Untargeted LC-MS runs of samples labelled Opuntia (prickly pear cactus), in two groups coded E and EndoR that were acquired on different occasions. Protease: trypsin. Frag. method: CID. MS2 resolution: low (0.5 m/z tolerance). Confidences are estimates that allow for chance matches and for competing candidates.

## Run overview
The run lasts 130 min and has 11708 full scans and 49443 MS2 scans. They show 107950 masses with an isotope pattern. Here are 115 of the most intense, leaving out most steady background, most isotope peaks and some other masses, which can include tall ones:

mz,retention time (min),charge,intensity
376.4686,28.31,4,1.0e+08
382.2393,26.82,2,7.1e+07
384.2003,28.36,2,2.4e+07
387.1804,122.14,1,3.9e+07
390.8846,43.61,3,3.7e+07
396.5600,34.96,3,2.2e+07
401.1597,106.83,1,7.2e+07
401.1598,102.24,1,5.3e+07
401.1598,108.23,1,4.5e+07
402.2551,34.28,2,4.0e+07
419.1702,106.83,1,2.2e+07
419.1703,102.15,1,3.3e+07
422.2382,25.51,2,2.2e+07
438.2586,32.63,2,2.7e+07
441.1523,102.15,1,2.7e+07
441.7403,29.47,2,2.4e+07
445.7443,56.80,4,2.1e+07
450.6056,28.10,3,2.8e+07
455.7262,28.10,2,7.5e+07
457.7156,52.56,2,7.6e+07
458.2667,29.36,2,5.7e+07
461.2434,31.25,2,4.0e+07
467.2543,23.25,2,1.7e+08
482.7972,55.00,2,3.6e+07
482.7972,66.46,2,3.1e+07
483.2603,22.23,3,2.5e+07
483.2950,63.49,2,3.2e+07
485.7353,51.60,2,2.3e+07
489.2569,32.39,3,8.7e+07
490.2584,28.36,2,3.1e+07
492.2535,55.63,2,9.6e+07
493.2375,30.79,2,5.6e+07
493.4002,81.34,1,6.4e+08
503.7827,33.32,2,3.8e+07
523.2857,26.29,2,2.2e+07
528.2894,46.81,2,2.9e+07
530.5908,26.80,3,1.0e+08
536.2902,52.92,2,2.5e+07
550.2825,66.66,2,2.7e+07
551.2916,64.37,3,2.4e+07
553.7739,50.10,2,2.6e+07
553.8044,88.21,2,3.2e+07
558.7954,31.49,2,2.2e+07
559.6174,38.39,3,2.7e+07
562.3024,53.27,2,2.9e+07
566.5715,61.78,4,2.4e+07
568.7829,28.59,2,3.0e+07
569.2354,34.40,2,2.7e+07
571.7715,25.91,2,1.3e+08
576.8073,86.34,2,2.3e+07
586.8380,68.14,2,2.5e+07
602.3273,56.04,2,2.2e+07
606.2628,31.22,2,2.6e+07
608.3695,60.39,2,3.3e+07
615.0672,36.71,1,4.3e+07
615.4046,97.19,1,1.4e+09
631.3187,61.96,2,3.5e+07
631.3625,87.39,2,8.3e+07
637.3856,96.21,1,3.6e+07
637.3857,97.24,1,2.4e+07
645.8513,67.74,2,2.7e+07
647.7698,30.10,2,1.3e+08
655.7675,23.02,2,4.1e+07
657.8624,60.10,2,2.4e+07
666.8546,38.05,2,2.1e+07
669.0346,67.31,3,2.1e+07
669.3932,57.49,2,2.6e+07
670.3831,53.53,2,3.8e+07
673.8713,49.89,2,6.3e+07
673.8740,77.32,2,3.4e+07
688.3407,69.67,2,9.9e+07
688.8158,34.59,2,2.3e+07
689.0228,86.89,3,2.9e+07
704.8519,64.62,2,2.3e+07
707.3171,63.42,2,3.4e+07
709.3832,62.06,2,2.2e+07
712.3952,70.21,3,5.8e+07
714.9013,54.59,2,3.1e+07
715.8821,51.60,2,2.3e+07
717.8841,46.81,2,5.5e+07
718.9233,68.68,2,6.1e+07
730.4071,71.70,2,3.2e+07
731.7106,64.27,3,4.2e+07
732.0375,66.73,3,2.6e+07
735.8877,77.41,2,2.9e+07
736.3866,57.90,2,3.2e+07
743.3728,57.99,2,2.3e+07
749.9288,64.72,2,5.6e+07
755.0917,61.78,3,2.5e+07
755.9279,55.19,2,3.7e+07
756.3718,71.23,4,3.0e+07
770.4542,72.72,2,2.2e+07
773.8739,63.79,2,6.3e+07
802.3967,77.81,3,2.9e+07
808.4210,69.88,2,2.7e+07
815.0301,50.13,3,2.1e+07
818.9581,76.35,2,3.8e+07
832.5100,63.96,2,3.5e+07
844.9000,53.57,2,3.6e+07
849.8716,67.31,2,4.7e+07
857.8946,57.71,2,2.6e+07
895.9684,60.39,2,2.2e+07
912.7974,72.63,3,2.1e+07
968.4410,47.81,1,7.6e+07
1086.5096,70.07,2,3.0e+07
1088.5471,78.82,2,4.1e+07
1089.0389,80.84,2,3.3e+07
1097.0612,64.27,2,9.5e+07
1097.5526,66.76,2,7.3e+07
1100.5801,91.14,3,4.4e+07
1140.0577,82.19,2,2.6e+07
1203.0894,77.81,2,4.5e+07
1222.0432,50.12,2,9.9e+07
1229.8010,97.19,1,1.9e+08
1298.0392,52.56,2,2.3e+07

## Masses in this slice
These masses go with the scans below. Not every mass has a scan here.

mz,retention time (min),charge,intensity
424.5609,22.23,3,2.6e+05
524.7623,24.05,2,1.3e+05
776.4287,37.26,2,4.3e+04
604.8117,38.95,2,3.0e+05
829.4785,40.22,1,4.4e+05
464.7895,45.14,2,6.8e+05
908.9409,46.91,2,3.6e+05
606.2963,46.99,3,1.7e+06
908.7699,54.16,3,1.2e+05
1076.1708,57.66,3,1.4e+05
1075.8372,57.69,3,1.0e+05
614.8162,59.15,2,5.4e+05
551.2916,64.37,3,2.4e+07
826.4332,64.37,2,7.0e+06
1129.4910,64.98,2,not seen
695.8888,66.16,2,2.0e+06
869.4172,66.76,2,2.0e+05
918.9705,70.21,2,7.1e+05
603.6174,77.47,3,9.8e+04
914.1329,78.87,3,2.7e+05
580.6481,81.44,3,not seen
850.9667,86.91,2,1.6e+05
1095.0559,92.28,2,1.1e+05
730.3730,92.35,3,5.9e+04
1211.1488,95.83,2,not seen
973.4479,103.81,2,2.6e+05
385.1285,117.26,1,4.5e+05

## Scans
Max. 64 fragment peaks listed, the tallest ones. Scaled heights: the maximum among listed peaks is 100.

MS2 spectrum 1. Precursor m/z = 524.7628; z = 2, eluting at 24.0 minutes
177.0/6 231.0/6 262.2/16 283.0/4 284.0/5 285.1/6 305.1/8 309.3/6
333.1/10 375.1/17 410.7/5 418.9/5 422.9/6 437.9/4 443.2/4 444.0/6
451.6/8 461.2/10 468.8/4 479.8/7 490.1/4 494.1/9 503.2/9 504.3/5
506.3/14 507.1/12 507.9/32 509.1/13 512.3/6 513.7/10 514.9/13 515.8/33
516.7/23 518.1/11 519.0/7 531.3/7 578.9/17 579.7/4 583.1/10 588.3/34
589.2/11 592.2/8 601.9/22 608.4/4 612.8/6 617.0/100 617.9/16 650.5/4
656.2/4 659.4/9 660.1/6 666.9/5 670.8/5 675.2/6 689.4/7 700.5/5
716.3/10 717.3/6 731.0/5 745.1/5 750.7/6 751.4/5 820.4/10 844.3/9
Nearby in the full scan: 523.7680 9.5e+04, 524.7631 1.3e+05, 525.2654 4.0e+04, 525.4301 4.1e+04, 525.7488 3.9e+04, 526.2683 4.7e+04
Peak assignments:
375.1 y3+ +AER
531.3 y5+ +GV
588.3 y6+ +G
716.3 y7+ +Q
844.3 y9+ +GA
262.2 b3+ +GFG
333.1 b4+ +A
461.2 b5+ +Q
518.1 b6+ +G
443.2 b5-H2O+
177.0 a2+
305.1 a4+
515.8 precursor-H2O++
589.2 y6+ isotope
Shortlist:
  GFGAQGGVAER (prob. 99%)

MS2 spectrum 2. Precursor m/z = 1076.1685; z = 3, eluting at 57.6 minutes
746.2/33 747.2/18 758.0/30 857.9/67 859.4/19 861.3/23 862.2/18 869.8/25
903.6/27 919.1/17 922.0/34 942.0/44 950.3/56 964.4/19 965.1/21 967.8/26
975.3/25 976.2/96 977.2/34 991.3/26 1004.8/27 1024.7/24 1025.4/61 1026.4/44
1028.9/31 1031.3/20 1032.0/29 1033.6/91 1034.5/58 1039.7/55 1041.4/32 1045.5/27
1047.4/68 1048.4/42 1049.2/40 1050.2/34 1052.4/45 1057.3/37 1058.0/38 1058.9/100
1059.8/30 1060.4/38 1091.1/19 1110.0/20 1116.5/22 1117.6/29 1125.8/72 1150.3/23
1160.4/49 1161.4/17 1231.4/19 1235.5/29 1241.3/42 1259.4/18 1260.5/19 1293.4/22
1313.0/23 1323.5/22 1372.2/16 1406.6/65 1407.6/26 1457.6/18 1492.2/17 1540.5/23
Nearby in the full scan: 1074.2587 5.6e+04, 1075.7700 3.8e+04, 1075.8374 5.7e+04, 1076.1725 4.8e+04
Peak assignments:
746.2 y7+
861.3 y8+ +D
976.2 y9+ +D
1047.4 y10+ +A
1160.4 y11+ +L
1259.4 y12+ +V
1057.3 y19++
1313.0 y24++
1406.6 y26++ +TS
1033.6 b19++
1125.8 b21++ +LA
1540.5 b29++
1024.7 b19-H2O++
1116.5 b21-H2O++
747.2 y7+ isotope
977.2 y9+ isotope
1048.4 y10+ isotope
1161.4 y11+ isotope
Shortlist:
  NEAVTSPNQDGHINNYVLVLADDPDSDNAK as its M+1 isotope (prob. 55%)
  NEAVTSPNQDGHINN(deam)YVLVLADDPDSDNAK (prob. 5%)
  N(deam)EAVTSPNQDGHINNYVLVLADDPDSDNAK (prob. 5%)
  NEAVTSPNQDGHIN(deam)NYVLVLADDPDSDNAK (prob. 5%)

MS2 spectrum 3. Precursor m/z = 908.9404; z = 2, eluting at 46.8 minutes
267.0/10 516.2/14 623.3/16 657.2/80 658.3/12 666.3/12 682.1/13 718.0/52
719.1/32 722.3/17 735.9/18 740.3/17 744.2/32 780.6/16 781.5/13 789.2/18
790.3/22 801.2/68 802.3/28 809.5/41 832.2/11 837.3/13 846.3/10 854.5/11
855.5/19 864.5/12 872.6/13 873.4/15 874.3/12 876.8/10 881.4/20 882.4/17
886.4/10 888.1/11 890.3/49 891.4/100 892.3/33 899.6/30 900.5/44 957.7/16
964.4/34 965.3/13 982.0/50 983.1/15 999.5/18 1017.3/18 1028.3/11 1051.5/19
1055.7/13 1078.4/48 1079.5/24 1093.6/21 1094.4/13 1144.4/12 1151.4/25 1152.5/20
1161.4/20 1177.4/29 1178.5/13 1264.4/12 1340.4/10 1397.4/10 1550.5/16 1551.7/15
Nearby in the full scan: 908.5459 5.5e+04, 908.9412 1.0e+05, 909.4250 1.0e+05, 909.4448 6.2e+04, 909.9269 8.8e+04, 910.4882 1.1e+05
Peak assignments:
516.2 y5+
789.2 y7+ +SW
1151.4 y10+ +NTF
1550.5 y14+
267.0 b2+ +HE
666.3 b6+
780.6 b7+ +N
881.4 b8+ +T
1028.3 b9+ +F
864.5 b8-NH3+
899.6 precursor-H2O++
1152.5 y10+ isotope
1551.7 y14+ isotope
Shortlist:
  HETANINTFSWGVANR (prob. 90%)

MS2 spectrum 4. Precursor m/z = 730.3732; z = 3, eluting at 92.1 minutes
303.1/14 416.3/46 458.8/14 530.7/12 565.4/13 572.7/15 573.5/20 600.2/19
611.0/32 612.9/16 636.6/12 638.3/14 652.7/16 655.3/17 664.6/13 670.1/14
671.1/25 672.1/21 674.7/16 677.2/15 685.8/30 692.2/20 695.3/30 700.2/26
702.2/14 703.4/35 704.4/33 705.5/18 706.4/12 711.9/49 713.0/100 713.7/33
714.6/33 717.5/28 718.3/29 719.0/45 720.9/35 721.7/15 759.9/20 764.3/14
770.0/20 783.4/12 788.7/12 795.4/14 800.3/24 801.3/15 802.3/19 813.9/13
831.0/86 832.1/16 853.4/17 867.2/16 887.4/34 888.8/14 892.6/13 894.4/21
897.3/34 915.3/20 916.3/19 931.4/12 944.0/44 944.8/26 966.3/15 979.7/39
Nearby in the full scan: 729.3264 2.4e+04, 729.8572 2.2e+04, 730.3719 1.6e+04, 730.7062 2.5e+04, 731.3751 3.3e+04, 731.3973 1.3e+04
Peak assignments:
303.1 y3+ +AGR
416.3 y4+ +L
600.2 y6+ +AI
671.1 y7+ +A
800.3 y8+ +E
572.7 b12++
638.3 b13++ +M
695.3 b14++ +N
759.9 b15++ +E
795.4 b16++ +A
831.0 b17++ +A
887.4 b18++ +I
944.0 b19++ +L
979.7 b20++ +A
801.3 y8+ isotope
Shortlist:
  TPGFSGADLANLMNEAAILAGR (prob. 90%)

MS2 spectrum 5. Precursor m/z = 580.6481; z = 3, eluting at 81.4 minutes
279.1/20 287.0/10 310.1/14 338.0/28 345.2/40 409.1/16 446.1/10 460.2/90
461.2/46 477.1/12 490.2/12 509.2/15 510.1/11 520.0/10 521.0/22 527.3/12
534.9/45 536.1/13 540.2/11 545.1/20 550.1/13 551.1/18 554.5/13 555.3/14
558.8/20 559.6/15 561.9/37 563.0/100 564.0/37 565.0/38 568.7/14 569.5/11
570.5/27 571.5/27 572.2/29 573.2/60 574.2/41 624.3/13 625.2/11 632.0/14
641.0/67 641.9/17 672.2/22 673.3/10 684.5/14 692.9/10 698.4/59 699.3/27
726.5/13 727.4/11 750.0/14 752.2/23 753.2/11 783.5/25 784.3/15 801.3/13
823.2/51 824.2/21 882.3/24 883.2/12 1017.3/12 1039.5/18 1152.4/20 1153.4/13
Peak assignments:
345.2 y3+ +GLR
460.2 y4+ +D
573.2 y5+ +L
672.2 y6+ +V
801.3 y7+ +E
558.8 y9++ +WE
750.0 y13++
624.3 b6+
534.9 b9++ +WEE
641.0 b11++ +VL
698.4 b12++ +D
783.5 b14++ +GL
555.3 y5-H2O+
632.0 b11-H2O++
673.3 y6+ isotope
Shortlist:
  KLPDGLWEEVLDGLR (prob. 99%)

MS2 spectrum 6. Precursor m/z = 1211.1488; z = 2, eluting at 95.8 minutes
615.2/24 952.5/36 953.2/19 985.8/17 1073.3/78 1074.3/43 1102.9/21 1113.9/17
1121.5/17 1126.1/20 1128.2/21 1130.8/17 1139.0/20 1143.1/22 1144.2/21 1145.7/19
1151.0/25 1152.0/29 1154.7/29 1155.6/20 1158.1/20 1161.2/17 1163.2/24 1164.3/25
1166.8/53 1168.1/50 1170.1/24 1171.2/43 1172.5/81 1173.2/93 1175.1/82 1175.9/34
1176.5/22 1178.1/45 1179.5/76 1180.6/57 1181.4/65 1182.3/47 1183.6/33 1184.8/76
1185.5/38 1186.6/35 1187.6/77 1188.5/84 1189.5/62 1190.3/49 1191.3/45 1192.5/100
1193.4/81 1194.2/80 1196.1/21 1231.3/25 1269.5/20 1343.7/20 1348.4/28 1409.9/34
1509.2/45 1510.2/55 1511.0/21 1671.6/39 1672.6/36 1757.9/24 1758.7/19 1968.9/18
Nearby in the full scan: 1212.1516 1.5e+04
Peak assignments:
1073.3 y8+
1172.5 y9+ +V
1671.6 y14+
1968.9 y17+ +PSL
1154.7 y20++ +PLE
1348.4 b13+
1231.3 b12-H2O+
1074.3 y8+ isotope
1672.6 y14+ isotope
Shortlist:
  IPLEPSLPLSAMVPEWELPFR (prob. 90%)

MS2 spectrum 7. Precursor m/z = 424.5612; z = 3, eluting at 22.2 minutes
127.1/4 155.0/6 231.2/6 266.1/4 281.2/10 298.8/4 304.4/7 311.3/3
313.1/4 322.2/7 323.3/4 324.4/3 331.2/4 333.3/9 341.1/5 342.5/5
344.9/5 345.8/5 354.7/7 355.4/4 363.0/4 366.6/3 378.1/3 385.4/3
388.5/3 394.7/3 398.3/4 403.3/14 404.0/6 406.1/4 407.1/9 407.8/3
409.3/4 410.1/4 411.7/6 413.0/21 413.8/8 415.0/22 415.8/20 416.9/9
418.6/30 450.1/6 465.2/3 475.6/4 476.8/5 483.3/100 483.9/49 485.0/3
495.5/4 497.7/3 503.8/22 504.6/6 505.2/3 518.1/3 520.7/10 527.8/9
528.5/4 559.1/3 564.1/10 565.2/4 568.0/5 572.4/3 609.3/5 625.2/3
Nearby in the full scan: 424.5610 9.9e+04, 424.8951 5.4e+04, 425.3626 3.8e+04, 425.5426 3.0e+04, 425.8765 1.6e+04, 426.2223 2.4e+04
Peak assignments:
322.2 y2+ +FR
450.1 y3+ +Q
564.1 y4+ +N
333.3 y5++ +T
503.8 y8++ +PML
266.1 b2+ +KH
363.0 b3+ +P
418.6 precursor-H2O+++
565.2 y4+ isotope
Shortlist:
  KHPMLTNQFR (prob. 98%)

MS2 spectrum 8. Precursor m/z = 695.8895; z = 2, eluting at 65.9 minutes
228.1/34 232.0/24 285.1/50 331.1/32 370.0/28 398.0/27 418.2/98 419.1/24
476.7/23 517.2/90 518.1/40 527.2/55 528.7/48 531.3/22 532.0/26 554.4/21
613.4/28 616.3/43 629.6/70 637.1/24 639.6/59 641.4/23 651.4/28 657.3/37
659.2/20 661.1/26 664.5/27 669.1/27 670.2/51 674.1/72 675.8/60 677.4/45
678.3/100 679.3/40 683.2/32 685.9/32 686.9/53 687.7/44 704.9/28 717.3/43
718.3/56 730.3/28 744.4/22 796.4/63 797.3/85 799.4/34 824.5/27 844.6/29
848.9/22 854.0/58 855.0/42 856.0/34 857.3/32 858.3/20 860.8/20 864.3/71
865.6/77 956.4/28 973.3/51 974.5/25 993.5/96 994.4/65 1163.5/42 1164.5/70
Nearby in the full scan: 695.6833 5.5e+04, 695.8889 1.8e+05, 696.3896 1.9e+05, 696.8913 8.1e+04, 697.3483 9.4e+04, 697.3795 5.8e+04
Peak assignments:
232.0 y2+ +GR
331.1 y3+ +V
418.2 y4+ +S
517.2 y5+ +V
616.3 y6+ +V
717.3 y7+ +T
864.3 y8+ +F
993.5 y9+ +E
1163.5 y11+ +GL
228.1 b2+ +NL
285.1 b3+ +G
398.0 b4+ +L
527.2 b5+ +E
674.1 b6+ +F
973.3 b9+ +TVV
956.4 b9-NH3+
370.0 a4+
686.9 precursor-H2O++
419.1 y4+ isotope
518.1 y5+ isotope
974.5 b9+ isotope
994.4 y9+ isotope
Shortlist:
  NLGLEFTVVSVGR (prob. 99%)

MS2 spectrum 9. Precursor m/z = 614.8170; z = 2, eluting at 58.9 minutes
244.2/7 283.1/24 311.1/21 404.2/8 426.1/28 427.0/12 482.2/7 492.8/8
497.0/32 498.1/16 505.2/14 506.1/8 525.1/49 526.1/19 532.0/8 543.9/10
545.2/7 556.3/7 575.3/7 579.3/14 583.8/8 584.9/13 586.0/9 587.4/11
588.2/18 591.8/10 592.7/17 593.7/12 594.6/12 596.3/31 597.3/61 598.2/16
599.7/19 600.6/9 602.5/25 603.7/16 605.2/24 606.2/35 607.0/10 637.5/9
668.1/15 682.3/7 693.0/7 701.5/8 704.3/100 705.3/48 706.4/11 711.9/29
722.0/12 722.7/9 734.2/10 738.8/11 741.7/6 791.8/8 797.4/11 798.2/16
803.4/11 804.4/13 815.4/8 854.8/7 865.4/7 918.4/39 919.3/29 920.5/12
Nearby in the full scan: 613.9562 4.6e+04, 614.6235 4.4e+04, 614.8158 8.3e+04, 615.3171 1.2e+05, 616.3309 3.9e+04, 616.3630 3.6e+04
Peak assignments:
244.2 y2+ +PK
704.3 y6+
803.4 y7+ +V
918.4 y8+ +D
311.1 b2+ +YF
525.1 b4+ +DV
283.1 a2+
426.1 b3+ or y4-H2O+
606.2 precursor-H2O++
526.1 b4+ isotope
705.3 y6+ isotope
919.3 y8+ isotope
Shortlist:
  YFDVPYSLPK (prob. 98%)

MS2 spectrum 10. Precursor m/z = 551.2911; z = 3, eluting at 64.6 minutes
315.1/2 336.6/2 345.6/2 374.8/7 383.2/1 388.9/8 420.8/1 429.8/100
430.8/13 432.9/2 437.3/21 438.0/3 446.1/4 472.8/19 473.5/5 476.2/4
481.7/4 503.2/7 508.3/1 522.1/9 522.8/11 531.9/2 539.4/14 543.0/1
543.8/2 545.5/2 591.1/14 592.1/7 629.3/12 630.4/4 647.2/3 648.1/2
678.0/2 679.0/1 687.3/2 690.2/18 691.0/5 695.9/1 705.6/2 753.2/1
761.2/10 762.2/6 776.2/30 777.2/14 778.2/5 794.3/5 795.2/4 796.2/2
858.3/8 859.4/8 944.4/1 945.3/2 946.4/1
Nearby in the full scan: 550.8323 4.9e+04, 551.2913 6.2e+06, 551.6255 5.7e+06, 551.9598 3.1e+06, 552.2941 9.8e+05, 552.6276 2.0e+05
Peak assignments:
476.2 y4+
591.1 y5+ +D
690.2 y6+ +V
345.6 y6++
761.2 y7+ +A
858.3 y8+ +P
429.8 y8++
503.2 y9++ +F
647.2 b5+
794.3 b6+ +F
446.1 b7++ +P
481.7 b8++ +A
776.2 b6-H2O+
437.3 b7-H2O++
472.8 b8-H2O++
522.1 b9-H2O++
592.1 y5+ isotope
648.1 b5+ isotope
691.0 y6+ isotope
762.2 y7+ isotope
777.2 b6-H2O+ isotope
Shortlist:
  EIKFEFPAVDTLDK (prob. 99%)

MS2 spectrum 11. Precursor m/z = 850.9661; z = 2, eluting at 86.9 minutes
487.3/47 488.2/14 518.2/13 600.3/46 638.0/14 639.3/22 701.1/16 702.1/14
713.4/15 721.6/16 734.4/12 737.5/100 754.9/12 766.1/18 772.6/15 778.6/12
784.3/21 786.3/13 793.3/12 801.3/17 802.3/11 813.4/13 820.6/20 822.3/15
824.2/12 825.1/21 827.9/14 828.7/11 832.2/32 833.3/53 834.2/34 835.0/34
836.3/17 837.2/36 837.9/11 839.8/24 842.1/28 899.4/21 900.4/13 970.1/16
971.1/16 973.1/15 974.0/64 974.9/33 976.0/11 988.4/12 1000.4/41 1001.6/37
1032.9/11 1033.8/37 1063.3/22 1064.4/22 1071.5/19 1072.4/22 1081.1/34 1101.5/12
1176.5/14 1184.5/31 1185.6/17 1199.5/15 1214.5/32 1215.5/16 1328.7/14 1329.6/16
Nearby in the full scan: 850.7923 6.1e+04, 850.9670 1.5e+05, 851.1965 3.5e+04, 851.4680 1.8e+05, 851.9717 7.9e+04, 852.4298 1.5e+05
Peak assignments:
487.3 y4+
600.3 y5+ +I
713.4 y6+ +L
784.3 y7+ +A
899.4 y8+ +D
1000.4 y9+ +T
1071.5 y10+ +A
1199.5 y11+ +Q
1328.7 y12+ +E
822.3 y15++ +IAM
701.1 b7+
988.4 b10+ +TDA
1101.5 b11+ +L
1214.5 b12+ +I
842.1 precursor-H2O++
488.2 y4+ isotope
900.4 y8+ isotope
1215.5 b12+ isotope
Shortlist:
  GIAMEQATDALINLIK (prob. 99%)

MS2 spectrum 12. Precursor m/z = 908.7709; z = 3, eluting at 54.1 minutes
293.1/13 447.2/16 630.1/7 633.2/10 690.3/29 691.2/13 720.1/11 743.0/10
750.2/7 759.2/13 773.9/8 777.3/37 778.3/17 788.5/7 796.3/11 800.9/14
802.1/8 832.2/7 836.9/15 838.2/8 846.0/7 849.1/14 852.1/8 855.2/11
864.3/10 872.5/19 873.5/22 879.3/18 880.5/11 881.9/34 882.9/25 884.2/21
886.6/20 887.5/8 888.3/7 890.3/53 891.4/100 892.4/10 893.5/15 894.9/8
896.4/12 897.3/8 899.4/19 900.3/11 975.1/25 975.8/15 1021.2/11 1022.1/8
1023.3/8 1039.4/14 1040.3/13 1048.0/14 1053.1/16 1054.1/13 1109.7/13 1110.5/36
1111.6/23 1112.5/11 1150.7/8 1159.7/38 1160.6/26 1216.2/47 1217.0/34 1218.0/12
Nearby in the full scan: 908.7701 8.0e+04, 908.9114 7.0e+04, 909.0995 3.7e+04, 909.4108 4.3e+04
Peak assignments:
975.1 y18++
1053.1 y20++ +GV
1159.7 y22++ +VN
1216.2 y23++ +I
293.1 b2+ +YE
852.1 y16-H2O++
1150.7 y22-H2O++
Shortlist:
  YEIVNGVVEVEGAANETTKEEGEEK as its M+1 isotope (prob. 55%)
  YEIVN(deam)GVVEVEGAANETTKEEGEEK (prob. 5%)
Either deamidation, or the instrument picked a heavier isotope.

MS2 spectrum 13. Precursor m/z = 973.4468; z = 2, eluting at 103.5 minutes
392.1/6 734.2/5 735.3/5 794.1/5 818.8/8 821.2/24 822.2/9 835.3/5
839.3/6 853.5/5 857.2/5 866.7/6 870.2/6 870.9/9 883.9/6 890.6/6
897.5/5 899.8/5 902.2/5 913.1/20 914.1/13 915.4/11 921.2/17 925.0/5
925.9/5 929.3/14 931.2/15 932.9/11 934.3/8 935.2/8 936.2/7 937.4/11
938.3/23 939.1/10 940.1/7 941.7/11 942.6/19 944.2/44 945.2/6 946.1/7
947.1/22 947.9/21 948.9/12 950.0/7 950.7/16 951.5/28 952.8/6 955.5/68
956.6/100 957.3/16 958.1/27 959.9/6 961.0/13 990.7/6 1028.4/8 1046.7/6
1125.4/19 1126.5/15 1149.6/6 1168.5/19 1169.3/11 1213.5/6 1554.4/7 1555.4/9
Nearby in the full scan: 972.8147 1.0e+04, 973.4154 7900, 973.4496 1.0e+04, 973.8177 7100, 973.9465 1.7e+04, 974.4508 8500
Peak assignments:
392.1 y3+ +PEF
931.2 y8+
1028.4 y9+ +P
1125.4 y10+ +P
734.2 b6+
821.2 b7+ +S
1554.4 b14+
822.2 b7+ isotope
1126.5 y10+ isotope
Shortlist:
  DGDWFLSPPDDIPVPEF (prob. 90%)

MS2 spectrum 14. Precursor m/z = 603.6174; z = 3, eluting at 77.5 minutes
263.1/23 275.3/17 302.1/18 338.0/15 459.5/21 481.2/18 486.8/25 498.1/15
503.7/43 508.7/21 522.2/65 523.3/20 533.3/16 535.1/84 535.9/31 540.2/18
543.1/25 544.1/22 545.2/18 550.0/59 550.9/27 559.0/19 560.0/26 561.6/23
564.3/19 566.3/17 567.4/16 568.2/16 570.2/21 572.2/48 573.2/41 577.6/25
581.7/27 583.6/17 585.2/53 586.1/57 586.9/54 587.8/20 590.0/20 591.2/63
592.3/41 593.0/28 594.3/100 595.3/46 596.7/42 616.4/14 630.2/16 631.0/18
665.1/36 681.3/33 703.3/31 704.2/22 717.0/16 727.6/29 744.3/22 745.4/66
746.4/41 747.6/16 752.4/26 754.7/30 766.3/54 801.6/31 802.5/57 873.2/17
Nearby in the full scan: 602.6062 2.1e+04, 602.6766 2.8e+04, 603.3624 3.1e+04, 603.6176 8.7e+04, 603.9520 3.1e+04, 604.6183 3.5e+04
Peak assignments:
338.0 y2+ +YR
550.0 y4+ +PD
665.1 y5+ +D
766.3 y6+ +T
533.3 y9++ +EVA
590.0 y10++ +L
302.1 b3+ +GMI
560.0 b5+ +EE
631.0 b6+ +A
744.3 b7+ +L
873.2 b8+ +E
486.8 b9++ +V
522.2 b10++ +A
630.2 b12++ +TD
550.9 y4+ isotope
Shortlist:
  GMIEEALEVATDPDYR (prob. 99%)

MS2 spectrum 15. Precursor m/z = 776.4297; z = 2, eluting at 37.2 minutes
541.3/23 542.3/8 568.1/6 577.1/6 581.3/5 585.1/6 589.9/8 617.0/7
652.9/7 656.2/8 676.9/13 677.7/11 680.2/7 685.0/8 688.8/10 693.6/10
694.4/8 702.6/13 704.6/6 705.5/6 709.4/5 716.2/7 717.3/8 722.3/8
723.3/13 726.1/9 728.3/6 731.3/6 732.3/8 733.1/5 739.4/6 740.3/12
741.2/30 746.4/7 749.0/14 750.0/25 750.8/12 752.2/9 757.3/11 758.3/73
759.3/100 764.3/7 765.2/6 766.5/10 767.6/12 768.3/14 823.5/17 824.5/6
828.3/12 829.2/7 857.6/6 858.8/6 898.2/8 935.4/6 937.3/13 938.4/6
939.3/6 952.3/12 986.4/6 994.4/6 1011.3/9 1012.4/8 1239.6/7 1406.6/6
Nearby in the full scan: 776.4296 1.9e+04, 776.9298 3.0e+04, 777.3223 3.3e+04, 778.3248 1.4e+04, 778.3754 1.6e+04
Peak assignments:
541.3 y5+
709.4 y7+ +PA
766.5 y8+ +G
823.5 y9+ +G
1239.6 y13+
676.9 y14++ +I
1011.3 b11+
768.3 b8-H2O+
994.4 b11-NH3+
758.3 a8+
767.6 precursor-H2O++
542.3 y5+ isotope
824.5 y9+ isotope
Shortlist:
  AQISSNQGGPAPALIK (prob. 99%)

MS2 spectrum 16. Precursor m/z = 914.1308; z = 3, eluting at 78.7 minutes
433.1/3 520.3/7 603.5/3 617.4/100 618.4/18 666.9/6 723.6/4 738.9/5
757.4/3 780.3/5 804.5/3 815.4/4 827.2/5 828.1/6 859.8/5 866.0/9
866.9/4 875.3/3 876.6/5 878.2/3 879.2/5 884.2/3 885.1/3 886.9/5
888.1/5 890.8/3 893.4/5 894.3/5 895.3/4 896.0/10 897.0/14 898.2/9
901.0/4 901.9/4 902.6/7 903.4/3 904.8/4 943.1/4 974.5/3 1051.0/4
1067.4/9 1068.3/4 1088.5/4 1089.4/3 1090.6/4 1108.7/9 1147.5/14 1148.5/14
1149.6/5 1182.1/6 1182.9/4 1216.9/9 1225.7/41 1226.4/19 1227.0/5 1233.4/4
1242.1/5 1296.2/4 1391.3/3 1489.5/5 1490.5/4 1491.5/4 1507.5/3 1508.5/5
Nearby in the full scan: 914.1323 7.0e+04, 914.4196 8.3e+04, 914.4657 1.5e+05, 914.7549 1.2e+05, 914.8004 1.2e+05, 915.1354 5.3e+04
Peak assignments:
902.6 y8+
617.4 y11++ +PPH
666.9 y12++ +V
723.6 y13++ +L
815.4 y15++ +AI
866.0 y16++ +T
1067.4 y20++
893.4 b7-H2O+
Shortlist:
  EEWYSDTVTAILVPPHIDSAEIVR (prob. 90%)

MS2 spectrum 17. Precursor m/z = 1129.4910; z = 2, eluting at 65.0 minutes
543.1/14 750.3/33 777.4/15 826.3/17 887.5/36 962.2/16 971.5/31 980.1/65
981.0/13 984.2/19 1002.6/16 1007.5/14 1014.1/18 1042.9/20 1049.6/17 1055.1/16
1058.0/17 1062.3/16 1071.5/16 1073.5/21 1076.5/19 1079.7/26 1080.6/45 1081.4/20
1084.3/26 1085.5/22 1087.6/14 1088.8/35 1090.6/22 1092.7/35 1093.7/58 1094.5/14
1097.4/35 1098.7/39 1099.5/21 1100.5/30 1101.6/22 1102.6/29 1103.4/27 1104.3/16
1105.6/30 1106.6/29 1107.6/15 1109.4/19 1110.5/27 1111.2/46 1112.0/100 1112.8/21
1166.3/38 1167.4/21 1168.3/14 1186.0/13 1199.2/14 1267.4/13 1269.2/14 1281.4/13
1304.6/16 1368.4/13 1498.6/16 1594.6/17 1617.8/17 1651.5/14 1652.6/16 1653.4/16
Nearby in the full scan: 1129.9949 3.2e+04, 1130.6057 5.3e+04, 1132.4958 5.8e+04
Peak assignments:
1109.4 y9+
1166.3 y10+ +G
1267.4 y11+ +T
1368.4 y12+ +T
1594.6 y14+ +PE
1651.5 y15+ +G
826.3 y15++
980.1 y17++ +C(cam)F
1092.7 b9+
1167.4 y10+ isotope
1652.6 y15+ isotope
Shortlist:
  IWC(cam)FGPETTGPNM(ox)VVDMC(cam)K (prob. 70%)
  IWC(cam)FGPETTGPNMVVDM(ox)C(cam)K (prob. 20%)
The site of the modification is ambiguous.

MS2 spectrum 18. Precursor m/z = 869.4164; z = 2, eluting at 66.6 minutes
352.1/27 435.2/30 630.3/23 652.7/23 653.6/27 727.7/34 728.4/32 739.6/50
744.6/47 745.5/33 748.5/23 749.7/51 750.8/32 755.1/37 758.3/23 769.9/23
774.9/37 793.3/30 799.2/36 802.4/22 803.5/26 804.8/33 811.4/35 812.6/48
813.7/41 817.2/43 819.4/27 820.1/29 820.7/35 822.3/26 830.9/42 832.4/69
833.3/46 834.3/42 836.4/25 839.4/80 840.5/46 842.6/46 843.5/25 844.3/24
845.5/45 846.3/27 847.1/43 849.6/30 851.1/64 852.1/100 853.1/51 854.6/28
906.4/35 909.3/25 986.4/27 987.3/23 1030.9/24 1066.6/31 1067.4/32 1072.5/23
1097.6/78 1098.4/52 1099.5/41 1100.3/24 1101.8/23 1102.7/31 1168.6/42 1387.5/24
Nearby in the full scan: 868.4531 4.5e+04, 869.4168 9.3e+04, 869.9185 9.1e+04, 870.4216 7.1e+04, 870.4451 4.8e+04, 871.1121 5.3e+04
Peak assignments:
832.4 y6+
819.4 y12++
352.1 b3+ +THI
630.3 b5+ +YD
793.3 b6+ +Y
906.4 b7+ +L
833.3 y6+ isotope
Shortlist:
  THIYDYLPYFYSR (prob. 50%)

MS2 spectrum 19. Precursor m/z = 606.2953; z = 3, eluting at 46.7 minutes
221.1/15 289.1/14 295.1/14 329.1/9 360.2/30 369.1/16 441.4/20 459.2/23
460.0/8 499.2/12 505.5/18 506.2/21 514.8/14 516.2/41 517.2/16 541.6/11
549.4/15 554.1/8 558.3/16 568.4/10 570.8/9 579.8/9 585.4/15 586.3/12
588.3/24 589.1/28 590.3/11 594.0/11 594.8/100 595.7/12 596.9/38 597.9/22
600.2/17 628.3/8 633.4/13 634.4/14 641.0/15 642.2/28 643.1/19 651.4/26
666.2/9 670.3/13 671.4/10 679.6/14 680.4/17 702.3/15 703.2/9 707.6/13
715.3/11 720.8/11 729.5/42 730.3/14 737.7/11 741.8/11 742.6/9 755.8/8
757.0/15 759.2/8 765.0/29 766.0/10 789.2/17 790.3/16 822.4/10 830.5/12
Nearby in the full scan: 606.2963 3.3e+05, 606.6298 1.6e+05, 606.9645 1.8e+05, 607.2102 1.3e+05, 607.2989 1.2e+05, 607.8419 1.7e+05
Same neutral mass as scan 3, at another charge and at about the same time. The peaks in common include scan 3's b6+, y5+ and y7+.
Peak assignments:
289.1 y2+ +NR
360.2 y3+ +A
459.2 y4+ +V
516.2 y5+ +G
702.3 y6+ +W
789.2 y7+ +S
666.2 b6+
441.4 b8++ +NT
514.8 b9++ +F
558.3 b10++ +S
651.4 b11++ +W
729.5 b13++ +GV
765.0 b14++ +A
755.8 b14-H2O++
460.0 y4+ isotope
517.2 y5+ isotope
Shortlist:
  HETANINTFSWGVANR (prob. 99%)

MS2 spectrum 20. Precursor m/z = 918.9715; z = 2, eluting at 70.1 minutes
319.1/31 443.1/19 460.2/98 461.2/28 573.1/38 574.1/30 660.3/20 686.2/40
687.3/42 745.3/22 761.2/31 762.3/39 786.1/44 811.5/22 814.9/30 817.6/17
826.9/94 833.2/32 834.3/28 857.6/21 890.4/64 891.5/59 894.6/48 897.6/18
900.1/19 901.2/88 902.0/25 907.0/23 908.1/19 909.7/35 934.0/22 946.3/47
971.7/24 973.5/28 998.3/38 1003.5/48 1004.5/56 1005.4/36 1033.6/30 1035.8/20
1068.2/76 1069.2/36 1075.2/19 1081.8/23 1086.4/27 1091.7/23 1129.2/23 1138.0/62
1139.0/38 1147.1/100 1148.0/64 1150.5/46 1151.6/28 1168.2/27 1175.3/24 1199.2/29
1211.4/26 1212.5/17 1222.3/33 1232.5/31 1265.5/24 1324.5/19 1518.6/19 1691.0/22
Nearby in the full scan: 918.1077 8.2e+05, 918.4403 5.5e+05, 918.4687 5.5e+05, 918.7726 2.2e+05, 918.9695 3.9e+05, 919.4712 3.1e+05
Peak assignments:
319.1 y3+ +ATK
660.3 y6+ +DIL
890.4 y8+ +ET
1003.5 y9+ +I
1150.5 y10+ +F
1265.5 y11+ +D
762.3 y14++ +EGA
443.1 b4+
686.2 b7+ +GAD
833.2 b8+ +F
946.3 b9+ +I
909.7 precursor-H2O++
1151.6 y10+ isotope
Shortlist:
  AIEEGADFIETDILATK as its M+1 isotope (prob. 98%)

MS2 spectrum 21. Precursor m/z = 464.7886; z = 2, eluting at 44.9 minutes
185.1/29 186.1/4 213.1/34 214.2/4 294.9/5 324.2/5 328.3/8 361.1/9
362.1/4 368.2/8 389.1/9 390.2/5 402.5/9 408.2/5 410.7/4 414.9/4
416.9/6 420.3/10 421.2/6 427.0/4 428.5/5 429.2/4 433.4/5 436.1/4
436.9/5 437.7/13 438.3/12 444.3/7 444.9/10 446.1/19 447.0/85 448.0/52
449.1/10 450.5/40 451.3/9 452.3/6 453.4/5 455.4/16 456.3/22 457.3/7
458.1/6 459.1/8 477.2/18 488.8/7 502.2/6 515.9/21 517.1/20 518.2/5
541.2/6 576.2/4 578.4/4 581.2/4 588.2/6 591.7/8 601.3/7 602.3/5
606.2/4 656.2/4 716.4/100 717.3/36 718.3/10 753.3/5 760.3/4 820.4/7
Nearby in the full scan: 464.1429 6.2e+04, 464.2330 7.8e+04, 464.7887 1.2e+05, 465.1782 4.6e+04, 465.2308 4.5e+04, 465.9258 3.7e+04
Peak assignments:
389.1 y3+ +LEK
502.2 y4+ +L
601.3 y5+ +V
716.4 y6+ +D
213.1 b2+ +IV
328.3 b3+ +D
185.1 a2+
717.3 y6+ isotope
Shortlist:
  IVDVLLEK (prob. 65%)
  LVDVLLEK (prob. 25%)
I/L variants: identical fragment masses.

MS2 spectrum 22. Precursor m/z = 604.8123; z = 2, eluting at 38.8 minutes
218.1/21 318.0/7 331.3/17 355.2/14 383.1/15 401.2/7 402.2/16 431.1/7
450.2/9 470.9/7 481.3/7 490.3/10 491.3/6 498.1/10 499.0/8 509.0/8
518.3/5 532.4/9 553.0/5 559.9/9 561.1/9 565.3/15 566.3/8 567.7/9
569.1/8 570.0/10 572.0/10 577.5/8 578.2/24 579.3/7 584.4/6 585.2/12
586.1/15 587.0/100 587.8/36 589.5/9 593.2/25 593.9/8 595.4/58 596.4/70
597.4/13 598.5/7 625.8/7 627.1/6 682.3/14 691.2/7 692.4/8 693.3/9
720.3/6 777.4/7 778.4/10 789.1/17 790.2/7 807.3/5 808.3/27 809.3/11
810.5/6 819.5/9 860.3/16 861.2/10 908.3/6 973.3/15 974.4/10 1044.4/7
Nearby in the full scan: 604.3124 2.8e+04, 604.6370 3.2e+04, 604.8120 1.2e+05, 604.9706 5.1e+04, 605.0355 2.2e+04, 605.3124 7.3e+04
Peak assignments:
218.1 y2+ +AK
331.3 y3+ +I
402.2 y4+ +A
565.3 y5+ +Y
693.3 y6+ +Q
808.3 y7+ +D
401.2 b4+
807.3 b7+ +DQY
383.1 b4-H2O+
498.1 b5-H2O+
627.1 b6-NH3+
860.3 b8-H2O+
1044.4 b10-H2O+
595.4 precursor-H2O++
809.3 y7+ isotope
861.2 b8-H2O+ isotope
Shortlist:
  ETGLDQYAIAK (prob. 98%)

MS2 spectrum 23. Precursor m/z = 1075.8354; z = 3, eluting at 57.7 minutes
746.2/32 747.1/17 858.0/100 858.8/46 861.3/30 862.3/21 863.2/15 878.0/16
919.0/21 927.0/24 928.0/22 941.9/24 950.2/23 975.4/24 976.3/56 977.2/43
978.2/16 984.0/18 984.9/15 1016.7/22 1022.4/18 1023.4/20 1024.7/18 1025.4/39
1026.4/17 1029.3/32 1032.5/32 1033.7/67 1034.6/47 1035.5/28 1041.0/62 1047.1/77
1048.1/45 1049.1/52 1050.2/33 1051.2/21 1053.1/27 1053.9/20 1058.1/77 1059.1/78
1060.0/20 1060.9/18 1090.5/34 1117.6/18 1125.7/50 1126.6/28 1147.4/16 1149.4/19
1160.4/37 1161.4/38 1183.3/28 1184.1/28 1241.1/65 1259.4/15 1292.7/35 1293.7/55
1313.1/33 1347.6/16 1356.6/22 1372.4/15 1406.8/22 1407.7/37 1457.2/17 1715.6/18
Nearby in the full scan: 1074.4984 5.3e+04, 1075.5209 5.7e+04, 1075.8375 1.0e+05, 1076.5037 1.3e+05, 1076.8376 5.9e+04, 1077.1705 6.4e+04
Peak assignments:
746.2 y7+
861.3 y8+ +D
976.3 y9+ +D
1047.1 y10+ +A
1160.4 y11+ +L
1259.4 y12+ +V
1372.4 y13+ +L
1356.6 y25++
1406.8 y26++ +T
878.0 b16++
984.0 b18++ +VL
1033.7 b19++ +V
1090.5 b20++ +L
1125.7 b21++ +A
1183.3 b22++ +D
1241.1 b23++ +D
747.1 y7+ isotope
862.3 y8+ isotope
977.2 y9+ isotope
1048.1 y10+ isotope
Shortlist:
  NEAVTSPNQDGHINNYVLVLADDPDSDNAK (prob. 90%)

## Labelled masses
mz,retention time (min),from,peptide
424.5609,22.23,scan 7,KHPMLTNQFR
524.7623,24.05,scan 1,GFGAQGGVAER
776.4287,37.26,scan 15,AQISSNQGGPAPALIK
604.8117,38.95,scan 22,ETGLDQYAIAK
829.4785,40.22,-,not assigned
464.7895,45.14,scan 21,IVDVLLEK (I or L uncertain)
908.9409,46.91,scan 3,HETANINTFSWGVANR
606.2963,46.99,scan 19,HETANINTFSWGVANR
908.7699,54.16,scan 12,YEIVNGVVEVEGAANETTKEEGEEK as its M+1 isotope (uncertain)
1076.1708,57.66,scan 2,NEAVTSPNQDGHINNYVLVLADDPDSDNAK as its M+1 isotope (uncertain)
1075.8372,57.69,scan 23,NEAVTSPNQDGHINNYVLVLADDPDSDNAK
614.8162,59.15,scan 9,YFDVPYSLPK
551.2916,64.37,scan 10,EIKFEFPAVDTLDK
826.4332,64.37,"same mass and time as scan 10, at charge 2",EIKFEFPAVDTLDK
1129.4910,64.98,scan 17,IWC(cam)FGPETTGPNM(ox)VVDMC(cam)K (site uncertain)
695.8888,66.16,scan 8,NLGLEFTVVSVGR
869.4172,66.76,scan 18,THIYDYLPYFYSR (uncertain)
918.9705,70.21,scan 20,AIEEGADFIETDILATK as its M+1 isotope
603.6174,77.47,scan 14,GMIEEALEVATDPDYR
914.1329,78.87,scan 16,EEWYSDTVTAILVPPHIDSAEIVR
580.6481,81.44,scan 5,KLPDGLWEEVLDGLR
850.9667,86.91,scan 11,GIAMEQATDALINLIK
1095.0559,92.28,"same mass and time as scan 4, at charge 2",TPGFSGADLANLMNEAAILAGR
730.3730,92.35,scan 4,TPGFSGADLANLMNEAAILAGR
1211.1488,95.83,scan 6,IPLEPSLPLSAMVPEWELPFR
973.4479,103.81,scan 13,DGDWFLSPPDDIPVPEF
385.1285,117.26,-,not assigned